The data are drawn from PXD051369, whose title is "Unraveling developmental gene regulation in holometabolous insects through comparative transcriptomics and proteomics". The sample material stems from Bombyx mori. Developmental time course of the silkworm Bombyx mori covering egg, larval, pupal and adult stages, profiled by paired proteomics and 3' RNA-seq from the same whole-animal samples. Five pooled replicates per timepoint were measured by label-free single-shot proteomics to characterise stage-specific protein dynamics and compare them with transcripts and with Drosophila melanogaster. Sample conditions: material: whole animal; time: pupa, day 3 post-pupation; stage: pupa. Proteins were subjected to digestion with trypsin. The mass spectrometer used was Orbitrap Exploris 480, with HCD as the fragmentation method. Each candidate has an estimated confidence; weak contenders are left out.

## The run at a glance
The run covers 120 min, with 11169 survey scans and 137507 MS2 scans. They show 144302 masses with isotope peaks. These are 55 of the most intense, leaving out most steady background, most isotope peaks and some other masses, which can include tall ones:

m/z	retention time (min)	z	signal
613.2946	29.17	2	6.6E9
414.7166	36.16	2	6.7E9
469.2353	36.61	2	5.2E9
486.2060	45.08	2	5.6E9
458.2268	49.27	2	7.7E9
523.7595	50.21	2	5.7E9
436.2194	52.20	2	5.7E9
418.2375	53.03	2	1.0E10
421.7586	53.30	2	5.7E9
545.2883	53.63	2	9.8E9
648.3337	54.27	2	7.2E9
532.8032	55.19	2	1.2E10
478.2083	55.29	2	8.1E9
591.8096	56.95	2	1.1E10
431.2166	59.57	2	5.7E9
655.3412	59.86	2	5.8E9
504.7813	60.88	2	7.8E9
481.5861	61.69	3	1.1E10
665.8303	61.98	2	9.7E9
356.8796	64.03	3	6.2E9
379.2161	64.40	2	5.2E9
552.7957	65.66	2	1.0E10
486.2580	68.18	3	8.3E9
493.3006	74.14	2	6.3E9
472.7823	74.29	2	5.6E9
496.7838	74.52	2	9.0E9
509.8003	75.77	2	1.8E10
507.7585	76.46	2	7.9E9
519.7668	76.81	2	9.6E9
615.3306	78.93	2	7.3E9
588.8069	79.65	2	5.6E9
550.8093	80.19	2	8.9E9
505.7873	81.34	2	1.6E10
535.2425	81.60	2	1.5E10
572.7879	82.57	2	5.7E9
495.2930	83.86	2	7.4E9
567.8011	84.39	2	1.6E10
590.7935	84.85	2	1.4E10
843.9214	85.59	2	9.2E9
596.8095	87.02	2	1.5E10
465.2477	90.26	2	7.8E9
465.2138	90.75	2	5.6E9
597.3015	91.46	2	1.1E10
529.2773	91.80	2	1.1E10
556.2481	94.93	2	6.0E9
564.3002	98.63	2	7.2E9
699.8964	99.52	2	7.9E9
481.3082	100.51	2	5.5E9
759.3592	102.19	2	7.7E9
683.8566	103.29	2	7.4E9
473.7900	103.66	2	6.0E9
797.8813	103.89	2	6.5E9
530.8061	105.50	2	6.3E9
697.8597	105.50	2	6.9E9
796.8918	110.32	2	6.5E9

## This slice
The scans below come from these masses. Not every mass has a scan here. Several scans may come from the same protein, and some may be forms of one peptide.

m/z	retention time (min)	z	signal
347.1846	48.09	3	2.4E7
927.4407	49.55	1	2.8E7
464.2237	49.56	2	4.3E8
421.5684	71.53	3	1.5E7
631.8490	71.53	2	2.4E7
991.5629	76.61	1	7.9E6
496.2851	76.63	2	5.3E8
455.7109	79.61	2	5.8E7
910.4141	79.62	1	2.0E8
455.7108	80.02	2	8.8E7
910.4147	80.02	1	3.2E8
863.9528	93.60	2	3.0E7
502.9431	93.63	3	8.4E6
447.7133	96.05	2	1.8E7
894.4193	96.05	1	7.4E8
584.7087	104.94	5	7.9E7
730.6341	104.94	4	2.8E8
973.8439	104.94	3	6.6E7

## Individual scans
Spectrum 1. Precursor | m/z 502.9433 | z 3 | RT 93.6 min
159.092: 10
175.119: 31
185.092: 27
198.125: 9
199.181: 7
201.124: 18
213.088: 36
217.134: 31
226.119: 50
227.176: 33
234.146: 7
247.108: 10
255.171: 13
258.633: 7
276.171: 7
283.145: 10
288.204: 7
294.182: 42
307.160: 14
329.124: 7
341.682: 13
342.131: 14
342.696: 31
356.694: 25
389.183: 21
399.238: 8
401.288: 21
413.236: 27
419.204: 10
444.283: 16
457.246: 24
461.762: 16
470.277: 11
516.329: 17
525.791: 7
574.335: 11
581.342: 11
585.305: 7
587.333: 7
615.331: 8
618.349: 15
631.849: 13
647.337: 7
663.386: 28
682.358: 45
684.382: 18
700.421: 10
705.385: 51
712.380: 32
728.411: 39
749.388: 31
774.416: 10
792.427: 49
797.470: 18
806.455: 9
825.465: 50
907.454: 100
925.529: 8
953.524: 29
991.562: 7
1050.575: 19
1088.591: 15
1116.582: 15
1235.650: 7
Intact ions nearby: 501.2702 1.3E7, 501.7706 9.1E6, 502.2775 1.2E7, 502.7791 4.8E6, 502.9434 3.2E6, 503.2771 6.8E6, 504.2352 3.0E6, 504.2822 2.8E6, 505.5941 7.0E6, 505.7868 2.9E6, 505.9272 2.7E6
Best match: PFDRPVLPQYFK
Conf.: 99%
Protein: Arylphorin (100862800, G9I6Y1)
Fragment ions:
217.134,a2
258.633,b4++
276.171,y2-H2O
294.182,y2
307.160,b5++
341.682,y5++
356.694,b6++
389.183,int(PQY)
413.236,b7++
419.204,int(FDR)
457.246,y3
461.762,b8++
525.791,b9++
574.335,y9++
585.305,y4
631.849,y10++
682.358,y5
684.382,a6
705.385,y11++
712.380,b6
797.470,a7
825.465,b7
991.562,y8
1050.575,b9

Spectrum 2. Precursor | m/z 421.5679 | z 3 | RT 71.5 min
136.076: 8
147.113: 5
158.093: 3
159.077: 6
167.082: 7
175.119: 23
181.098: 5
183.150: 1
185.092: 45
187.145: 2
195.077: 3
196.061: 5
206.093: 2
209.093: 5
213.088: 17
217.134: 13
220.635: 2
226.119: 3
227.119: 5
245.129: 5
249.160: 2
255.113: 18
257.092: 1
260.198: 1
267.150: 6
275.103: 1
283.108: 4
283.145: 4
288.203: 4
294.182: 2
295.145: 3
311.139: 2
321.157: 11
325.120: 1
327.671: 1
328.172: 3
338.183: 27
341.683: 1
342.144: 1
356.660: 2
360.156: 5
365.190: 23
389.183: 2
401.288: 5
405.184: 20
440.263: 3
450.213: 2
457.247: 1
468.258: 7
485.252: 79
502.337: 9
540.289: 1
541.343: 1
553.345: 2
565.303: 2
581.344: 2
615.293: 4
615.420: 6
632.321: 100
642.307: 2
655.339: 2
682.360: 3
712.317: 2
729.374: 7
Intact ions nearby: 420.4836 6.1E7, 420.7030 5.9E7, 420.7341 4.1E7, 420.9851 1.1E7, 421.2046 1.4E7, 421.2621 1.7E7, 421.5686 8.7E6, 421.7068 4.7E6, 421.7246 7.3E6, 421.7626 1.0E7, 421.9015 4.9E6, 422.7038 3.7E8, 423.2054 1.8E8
Against scan 1, this peptide measures about 244.13 Da lighter. Recurring here: that scan's y2, y3, y5 and y5++. Moved by the same mass: that scan's b6 to 468.258 (b4 here), b7 to 581.344 (b5 here).
Best match: DRPVLPQYFK
Conf.: 55%
Protein: Arylphorin (100862800, G9I6Y1), if the peptide is right
Fragment ions:
136.076,imm Y
147.113,y1
226.119,b4-NH3++
255.113,b2-NH3
294.182,y2
341.683,y5++
389.183,int(PQY)
440.263,a4
457.247,y3
468.258,b4
553.345,a5
581.344,b5
682.360,y5

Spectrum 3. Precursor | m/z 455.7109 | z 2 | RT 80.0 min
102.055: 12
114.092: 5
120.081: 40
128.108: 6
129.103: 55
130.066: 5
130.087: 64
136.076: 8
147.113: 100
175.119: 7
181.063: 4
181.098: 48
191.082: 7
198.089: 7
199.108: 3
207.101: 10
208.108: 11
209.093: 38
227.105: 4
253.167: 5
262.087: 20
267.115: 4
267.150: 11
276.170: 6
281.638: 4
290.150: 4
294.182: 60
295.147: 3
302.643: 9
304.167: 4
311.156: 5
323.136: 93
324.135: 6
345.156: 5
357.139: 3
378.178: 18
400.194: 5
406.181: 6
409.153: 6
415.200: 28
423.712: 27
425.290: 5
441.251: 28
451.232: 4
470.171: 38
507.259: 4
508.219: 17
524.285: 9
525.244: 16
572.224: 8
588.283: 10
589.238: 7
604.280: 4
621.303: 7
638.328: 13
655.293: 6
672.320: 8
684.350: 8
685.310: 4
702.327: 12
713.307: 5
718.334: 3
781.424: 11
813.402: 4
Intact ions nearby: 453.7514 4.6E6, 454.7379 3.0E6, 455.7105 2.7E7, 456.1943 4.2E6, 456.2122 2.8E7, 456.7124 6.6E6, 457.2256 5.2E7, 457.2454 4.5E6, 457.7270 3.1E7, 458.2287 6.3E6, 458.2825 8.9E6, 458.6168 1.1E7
Best match: (-17.03)-QPNM(+15.99)FFK
Conf.: 99%
Protein: Arylphorin (100862800, G9I6Y1)
Fragment ions:
120.081,imm F
129.103,y1-H2O
130.087,y1-NH3
147.113,y1
181.098,a2
191.082,b2-H2O
209.093,b2
262.087,int(NM(+15.99))
267.150,int(FF-CO)
276.170,y2-H2O
294.182,y2
295.147,int(FF)
323.136,b3
400.194,y6++
409.153,int(NM(+15.99)F)
423.712,prec-CH4SO++
441.251,y3
470.171,b4
524.285,y4-CH4SO
588.283,y4
638.328,y5-CH4SO
685.310,y5-NH3
702.327,y5

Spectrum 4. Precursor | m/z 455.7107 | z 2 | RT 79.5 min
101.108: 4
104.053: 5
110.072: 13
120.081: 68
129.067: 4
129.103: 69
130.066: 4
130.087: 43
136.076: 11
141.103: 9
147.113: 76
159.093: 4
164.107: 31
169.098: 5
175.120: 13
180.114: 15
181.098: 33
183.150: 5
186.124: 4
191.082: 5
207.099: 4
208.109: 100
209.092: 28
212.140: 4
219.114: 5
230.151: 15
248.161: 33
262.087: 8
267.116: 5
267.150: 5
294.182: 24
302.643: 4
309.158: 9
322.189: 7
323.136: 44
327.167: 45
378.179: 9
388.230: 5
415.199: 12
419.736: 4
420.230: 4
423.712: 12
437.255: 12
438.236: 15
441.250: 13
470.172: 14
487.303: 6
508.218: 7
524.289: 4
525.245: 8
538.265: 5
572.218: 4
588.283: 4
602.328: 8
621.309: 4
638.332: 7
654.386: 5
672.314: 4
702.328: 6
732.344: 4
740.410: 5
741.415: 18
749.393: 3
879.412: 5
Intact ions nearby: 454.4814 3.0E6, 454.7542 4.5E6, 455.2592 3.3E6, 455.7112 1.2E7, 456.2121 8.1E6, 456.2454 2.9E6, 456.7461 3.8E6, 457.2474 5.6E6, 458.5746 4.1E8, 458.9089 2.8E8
Same precursor as scan 3. The peaks in common include scan 3's b2, b3, b4, y1, y2, y3, y4 and y5.
Best match: (-17.03)-QPNM(+15.99)FFK
Conf.: 99%
Protein: Arylphorin (100862800, G9I6Y1)
Fragment ions:
101.108,imm K
104.053,imm M
120.081,imm F
129.103,y1-H2O
130.087,y1-NH3
147.113,y1
181.098,a2
191.082,b2-H2O
209.092,b2
294.182,y2
323.136,b3
423.712,prec-CH4SO++
441.250,y3
470.172,b4
524.289,y4-CH4SO
588.283,y4
638.332,y5-CH4SO
702.328,y5
Probable second peptide in the scan: AGKPIFFDVNVR [z=3] - b2 129.067, y1 175.120, y3 388.230, y4 487.303, y5 602.328, y6 749.393

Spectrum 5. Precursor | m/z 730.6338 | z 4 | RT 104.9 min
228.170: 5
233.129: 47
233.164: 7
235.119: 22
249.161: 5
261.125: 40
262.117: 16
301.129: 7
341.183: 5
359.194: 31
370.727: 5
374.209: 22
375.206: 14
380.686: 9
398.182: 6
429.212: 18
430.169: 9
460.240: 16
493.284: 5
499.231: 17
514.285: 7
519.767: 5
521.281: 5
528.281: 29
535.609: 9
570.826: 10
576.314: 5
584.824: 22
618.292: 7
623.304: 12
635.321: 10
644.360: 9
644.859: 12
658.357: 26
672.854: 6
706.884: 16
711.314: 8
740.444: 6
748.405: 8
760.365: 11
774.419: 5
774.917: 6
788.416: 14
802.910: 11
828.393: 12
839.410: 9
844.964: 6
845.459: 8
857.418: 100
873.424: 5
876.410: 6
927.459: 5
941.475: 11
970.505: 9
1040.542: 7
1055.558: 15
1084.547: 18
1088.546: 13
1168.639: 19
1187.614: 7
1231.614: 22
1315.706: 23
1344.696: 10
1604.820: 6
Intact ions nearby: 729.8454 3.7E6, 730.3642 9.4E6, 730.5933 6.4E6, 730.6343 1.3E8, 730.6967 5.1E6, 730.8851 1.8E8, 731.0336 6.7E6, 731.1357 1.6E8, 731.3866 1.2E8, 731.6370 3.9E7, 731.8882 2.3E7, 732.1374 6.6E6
Best match: KVLVYHEGELFPYLFNIPHYTPDK
Conf.: 99%
Protein: Arylphorin (100862800, G9I6Y1)
Fragment ions:
228.170,b2
233.129,int(PY-CO)
235.119,int(PH)
261.125,int(PY)
301.129,int(YH)
341.183,y3-H2O
359.194,y3
370.727,b6++
374.209,int(PYL)
375.206,int(LFN)
380.686,y6++
398.182,int(PHY)
429.212,y7++
460.240,y4
499.231,int(PHYT)
519.767,b9-NH3++
521.281,int(LFPY)
528.281,b9++
535.609,y13+++
576.314,b10-NH3++
584.824,b10++
623.304,y5
635.321,int(PYLFN)
658.357,b11++
672.854,y11++
706.884,b12++
711.314,int(PHYTPD)
740.444,b6
748.405,int(PYLFNI)
760.365,y6
788.416,b13++
802.910,y13++
839.410,y7-H2O
844.964,b14++
845.459,b14++ iso1
857.418,y7
970.505,y8
1055.558,b9
1084.547,y9
1168.639,b10
1231.614,y10
1315.706,b11
1344.696,y11
1604.820,y13

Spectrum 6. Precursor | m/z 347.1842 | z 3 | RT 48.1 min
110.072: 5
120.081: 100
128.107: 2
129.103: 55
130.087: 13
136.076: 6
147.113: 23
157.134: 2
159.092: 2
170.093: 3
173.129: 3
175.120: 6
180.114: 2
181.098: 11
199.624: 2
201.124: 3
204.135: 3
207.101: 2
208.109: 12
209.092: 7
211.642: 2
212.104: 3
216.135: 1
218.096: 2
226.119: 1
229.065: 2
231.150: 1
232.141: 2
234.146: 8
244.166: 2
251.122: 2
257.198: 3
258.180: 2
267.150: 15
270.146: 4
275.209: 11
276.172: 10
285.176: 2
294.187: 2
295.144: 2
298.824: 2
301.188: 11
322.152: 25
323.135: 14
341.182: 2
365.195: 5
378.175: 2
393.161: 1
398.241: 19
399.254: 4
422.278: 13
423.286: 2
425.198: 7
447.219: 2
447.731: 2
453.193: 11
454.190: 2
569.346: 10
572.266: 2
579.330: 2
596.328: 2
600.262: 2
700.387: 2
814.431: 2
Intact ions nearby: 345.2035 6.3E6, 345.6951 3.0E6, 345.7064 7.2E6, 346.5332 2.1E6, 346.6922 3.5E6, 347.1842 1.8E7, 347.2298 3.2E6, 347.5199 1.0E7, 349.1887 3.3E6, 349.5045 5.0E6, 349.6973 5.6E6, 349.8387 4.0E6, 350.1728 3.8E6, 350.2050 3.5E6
Best match: QPNMFFKK
Conf.: 99%
Protein: Arylphorin (100862800, G9I6Y1)
Fragment ions:
120.081,imm F
129.103,y1-H2O
130.087,y1-NH3
147.113,y1
208.109,b2-H2O
209.092,b2-NH3
211.642,y3++
212.104,int(PN)
226.119,b2
257.198,y2-H2O
258.180,y2-NH3
267.150,int(FF-CO)
275.209,y2
276.172,int(FK)
285.176,y4++
295.144,int(FF)
322.152,b3-H2O
323.135,b3-NH3
341.182,prec-H2O+++
393.161,int(NMF)
422.278,y3
447.219,b7++
447.731,y7-NH3++
453.193,b4-H2O
569.346,y4
600.262,b5-H2O
700.387,y5
814.431,y6

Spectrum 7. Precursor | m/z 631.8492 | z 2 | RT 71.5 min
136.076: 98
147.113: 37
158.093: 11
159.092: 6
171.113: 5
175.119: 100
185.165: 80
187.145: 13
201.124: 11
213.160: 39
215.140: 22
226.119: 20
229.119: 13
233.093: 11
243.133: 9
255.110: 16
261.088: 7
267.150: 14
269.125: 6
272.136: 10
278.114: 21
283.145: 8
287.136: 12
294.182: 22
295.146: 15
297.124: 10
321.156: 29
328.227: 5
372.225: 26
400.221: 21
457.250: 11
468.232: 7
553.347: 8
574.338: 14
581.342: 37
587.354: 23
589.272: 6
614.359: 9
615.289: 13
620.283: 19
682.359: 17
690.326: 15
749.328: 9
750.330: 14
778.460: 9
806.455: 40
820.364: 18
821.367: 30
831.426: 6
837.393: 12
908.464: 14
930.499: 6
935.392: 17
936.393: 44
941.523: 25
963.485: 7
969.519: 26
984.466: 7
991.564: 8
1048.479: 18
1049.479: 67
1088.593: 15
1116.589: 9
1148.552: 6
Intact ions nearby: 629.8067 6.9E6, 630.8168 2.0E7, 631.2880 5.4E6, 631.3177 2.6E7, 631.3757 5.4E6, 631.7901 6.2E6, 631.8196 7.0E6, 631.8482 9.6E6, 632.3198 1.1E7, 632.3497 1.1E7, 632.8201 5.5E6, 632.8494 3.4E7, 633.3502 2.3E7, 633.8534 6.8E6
Compared with scan 1, the neutral mass is about 244.12 Da lighter. Recurring here: that scan's y2, y3, y5, y8 and y9++. Moved by the same mass: that scan's b7 to 581.342 (b5 here), b9 to 806.455 (b7 here).
Best match: DRPVLPQYFK
Conf.: 99%
Protein: Arylphorin (100862800, G9I6Y1)
Fragment ions:
136.076,imm Y
147.113,y1
255.110,b2-NH3
272.136,b2
294.182,y2
457.250,y3
553.347,a5
574.338,y9++
581.342,b5
682.359,y5
778.460,a7
806.455,b7
941.523,a8
969.519,b8
991.564,y8
1088.593,a9
1116.589,b9

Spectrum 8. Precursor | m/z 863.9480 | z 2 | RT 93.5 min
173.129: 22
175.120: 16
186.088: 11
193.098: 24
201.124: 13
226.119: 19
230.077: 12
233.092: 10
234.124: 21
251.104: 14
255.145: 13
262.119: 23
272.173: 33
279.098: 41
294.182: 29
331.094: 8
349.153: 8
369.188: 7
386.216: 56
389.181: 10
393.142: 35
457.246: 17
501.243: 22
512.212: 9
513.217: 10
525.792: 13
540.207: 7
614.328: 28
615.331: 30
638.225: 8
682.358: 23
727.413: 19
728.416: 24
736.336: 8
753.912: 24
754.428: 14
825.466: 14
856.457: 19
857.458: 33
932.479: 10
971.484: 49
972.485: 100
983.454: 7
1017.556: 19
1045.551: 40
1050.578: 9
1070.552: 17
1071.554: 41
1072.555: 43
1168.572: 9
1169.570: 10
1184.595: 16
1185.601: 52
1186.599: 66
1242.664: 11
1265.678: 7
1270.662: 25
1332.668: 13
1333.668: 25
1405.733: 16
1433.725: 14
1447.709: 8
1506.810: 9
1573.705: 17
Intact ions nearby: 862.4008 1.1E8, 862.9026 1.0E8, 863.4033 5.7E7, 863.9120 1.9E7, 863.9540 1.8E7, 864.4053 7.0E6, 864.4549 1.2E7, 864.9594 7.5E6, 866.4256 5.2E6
Compared with scan 1, this peptide measures about 220.07 Da heavier. The two peak together, so the shorter may have broken off the longer in the ion source. Shared peaks include scan 1's y2, y3 and y5. Moved by the same mass: that scan's b7 to 1045.551 (b9 here), b9 to 1270.662 (b11 here).
Best match: GYPFDRPVLPQYFK
Conf.: 80%
Protein: Arylphorin (100862800, G9I6Y1), if the peptide is right
Fragment ions:
193.098,a2
294.182,y2
457.246,y3
682.358,y5
753.912,y12++
1017.556,a9
1045.551,b9
1242.664,a11
1270.662,b11
1405.733,a12
1433.725,b12
1506.810,y12

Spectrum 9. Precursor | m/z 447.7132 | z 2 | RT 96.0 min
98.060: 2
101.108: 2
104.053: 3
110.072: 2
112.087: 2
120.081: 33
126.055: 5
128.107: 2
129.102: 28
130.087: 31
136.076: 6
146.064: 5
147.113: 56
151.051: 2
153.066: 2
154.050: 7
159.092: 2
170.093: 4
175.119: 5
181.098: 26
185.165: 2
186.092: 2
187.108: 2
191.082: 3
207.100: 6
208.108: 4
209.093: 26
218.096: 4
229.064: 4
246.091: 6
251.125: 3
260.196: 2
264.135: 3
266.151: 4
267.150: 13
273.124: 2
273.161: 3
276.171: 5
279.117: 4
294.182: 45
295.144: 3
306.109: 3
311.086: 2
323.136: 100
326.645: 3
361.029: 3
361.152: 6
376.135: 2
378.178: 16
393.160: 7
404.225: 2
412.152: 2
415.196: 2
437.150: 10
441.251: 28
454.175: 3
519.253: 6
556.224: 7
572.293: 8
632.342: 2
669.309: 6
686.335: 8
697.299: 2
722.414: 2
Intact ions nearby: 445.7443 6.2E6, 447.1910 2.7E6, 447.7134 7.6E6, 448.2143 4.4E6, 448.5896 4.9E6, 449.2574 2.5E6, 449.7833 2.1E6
Relative to scan 4, this peptide measures about 16.00 Da lighter. Shared peaks include that scan's b2, b3, y1, y2 and y3. Shifted by that mass: that scan's b4 to 454.175, y4 to 572.293, y5 to 686.335.
Best match: (-17.03)-QPNMFFK
Conf.: 99%
Protein: Arylphorin (100862800, G9I6Y1)
Fragment ions:
101.108,imm K
104.053,imm M
120.081,imm F
129.102,y1-H2O
130.087,y1-NH3
147.113,y1
181.098,a2
191.082,b2-H2O
209.093,b2
218.096,int(NM-CO)
246.091,int(NM)
276.171,y2-H2O
279.117,int(MF)
294.182,y2
295.144,a3
306.109,b3-NH3
323.136,b3
393.160,int(NMF)
437.150,b4-NH3
441.251,y3
454.175,b4
572.293,y4
669.309,y5-NH3
686.335,y5

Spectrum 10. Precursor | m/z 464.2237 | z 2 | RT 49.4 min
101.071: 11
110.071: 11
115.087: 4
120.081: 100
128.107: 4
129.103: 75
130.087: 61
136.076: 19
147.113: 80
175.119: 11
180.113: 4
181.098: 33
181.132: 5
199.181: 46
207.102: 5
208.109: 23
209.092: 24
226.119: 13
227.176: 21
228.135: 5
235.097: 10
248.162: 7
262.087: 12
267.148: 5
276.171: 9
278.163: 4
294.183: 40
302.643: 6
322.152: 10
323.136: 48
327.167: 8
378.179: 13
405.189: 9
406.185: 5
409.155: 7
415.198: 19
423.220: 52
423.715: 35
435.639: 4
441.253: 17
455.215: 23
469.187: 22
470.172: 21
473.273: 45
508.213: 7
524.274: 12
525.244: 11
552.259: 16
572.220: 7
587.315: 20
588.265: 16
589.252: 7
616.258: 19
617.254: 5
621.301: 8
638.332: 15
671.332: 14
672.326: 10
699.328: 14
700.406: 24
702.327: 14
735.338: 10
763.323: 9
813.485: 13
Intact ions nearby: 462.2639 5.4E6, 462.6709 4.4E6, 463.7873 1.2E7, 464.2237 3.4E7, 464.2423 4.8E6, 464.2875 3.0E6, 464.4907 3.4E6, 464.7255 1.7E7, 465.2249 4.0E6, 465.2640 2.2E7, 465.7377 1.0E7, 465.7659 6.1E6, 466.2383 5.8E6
Compared with scan 3, this peptide measures about 17.03 Da heavier. Recurring here: scan 3's y1, y2, y3 and y5. Shifted by that mass: scan 3's b2 to 226.119.
Best match: QPNM(+15.99)FFK
Conf.: 99%
Protein: Arylphorin (100862800, G9I6Y1)
Fragment ions:
101.071,a1
120.081,imm F
129.103,y1-H2O
130.087,y1-NH3
147.113,y1
208.109,b2-H2O
209.092,b2-NH3
226.119,b2
262.087,int(NM(+15.99))
276.171,y2-H2O
294.183,y2
322.152,b3-H2O
323.136,b3-NH3
409.155,int(NM(+15.99)F)
441.253,y3
455.215,prec-H2O++
469.187,b4-H2O
470.172,b4-NH3
616.258,b5-H2O
638.332,y5-CH4SO
702.327,y5
763.323,b6-H2O

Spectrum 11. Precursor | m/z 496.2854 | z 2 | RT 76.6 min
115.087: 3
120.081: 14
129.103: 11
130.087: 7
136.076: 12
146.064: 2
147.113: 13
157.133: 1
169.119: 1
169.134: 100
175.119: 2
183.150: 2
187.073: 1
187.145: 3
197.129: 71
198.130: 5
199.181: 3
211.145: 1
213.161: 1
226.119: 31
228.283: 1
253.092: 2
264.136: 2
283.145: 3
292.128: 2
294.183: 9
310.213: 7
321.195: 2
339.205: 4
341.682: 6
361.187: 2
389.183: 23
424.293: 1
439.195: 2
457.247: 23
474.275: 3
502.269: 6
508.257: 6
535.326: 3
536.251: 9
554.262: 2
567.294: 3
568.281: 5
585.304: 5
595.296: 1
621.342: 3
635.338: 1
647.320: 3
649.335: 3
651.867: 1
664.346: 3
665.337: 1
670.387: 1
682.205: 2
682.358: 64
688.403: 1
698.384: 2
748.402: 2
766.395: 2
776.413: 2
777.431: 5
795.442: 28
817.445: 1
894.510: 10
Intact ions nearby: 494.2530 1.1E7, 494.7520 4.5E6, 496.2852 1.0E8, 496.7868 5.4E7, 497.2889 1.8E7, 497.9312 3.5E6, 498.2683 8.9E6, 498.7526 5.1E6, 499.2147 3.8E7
Relative to scan 7, this peptide measures about 271.13 Da lighter. The peaks in common include scan 7's y1, y2, y3 and y5. Moved by the same mass: that scan's b5 to 310.213 (b3 here), b7 to 535.326 (b5 here), b8 to 698.384 (b6 here).
Best match: PVLPQYFK
Conf.: 99%
Protein: Arylphorin (100862800, G9I6Y1)
Fragment ions:
120.081,imm F
129.103,y1-H2O
130.087,y1-NH3
136.076,imm Y
147.113,y1
169.134,a2
183.150,int(LP-CO)
197.129,b2
198.130,b2 iso1
211.145,int(LP)
213.161,int(VL)
226.119,int(PQ)
264.136,int(QY-CO)
292.128,int(QY)
294.183,y2
310.213,b3
339.205,int(LPQ)
341.682,y5++
389.183,int(PQY)
439.195,int(QYF)
457.247,y3
502.269,int(LPQY)
535.326,b5
536.251,int(PQYF)
567.294,y4-H2O
568.281,y4-NH3
585.304,y4
665.337,y5-NH3
682.358,y5
698.384,b6
795.442,y6
894.510,y7

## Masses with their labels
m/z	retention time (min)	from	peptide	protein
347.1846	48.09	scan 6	QPNMFFKK	Arylphorin (G9I6Y1)
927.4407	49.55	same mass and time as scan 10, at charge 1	QPNM(+15.99)FFK	Arylphorin (G9I6Y1)
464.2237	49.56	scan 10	QPNM(+15.99)FFK	Arylphorin (G9I6Y1)
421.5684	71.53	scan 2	DRPVLPQYFK (uncertain)	Arylphorin (G9I6Y1), if the peptide is right
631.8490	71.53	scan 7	DRPVLPQYFK	Arylphorin (G9I6Y1)
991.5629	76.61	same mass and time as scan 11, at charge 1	PVLPQYFK	Arylphorin (G9I6Y1)
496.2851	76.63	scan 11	PVLPQYFK	Arylphorin (G9I6Y1)
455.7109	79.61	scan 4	(-17.03)-QPNM(+15.99)FFK	Arylphorin (G9I6Y1)
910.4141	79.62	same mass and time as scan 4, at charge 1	(-17.03)-QPNM(+15.99)FFK	Arylphorin (G9I6Y1)
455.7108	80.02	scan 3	(-17.03)-QPNM(+15.99)FFK	Arylphorin (G9I6Y1)
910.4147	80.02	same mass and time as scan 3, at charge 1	(-17.03)-QPNM(+15.99)FFK	Arylphorin (G9I6Y1)
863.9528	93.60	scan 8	GYPFDRPVLPQYFK (uncertain)	Arylphorin (G9I6Y1), if the peptide is right
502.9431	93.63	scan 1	PFDRPVLPQYFK	Arylphorin (G9I6Y1)
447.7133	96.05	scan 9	(-17.03)-QPNMFFK	Arylphorin (G9I6Y1)
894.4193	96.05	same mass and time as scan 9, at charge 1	(-17.03)-QPNMFFK	Arylphorin (G9I6Y1)
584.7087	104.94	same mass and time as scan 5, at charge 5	KVLVYHEGELFPYLFNIPHYTPDK	Arylphorin (G9I6Y1)
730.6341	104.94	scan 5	KVLVYHEGELFPYLFNIPHYTPDK	Arylphorin (G9I6Y1)
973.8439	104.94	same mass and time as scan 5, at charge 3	KVLVYHEGELFPYLFNIPHYTPDK	Arylphorin (G9I6Y1)

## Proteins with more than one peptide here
- Scans 1, 3, 4, 5, 6, 7, 9, 10 and 11: 6 peptides of Arylphorin (100862800, G9I6Y1). These scans cover residues 651-693 of its 696 residues. Scans 2 and 8 may belong here too.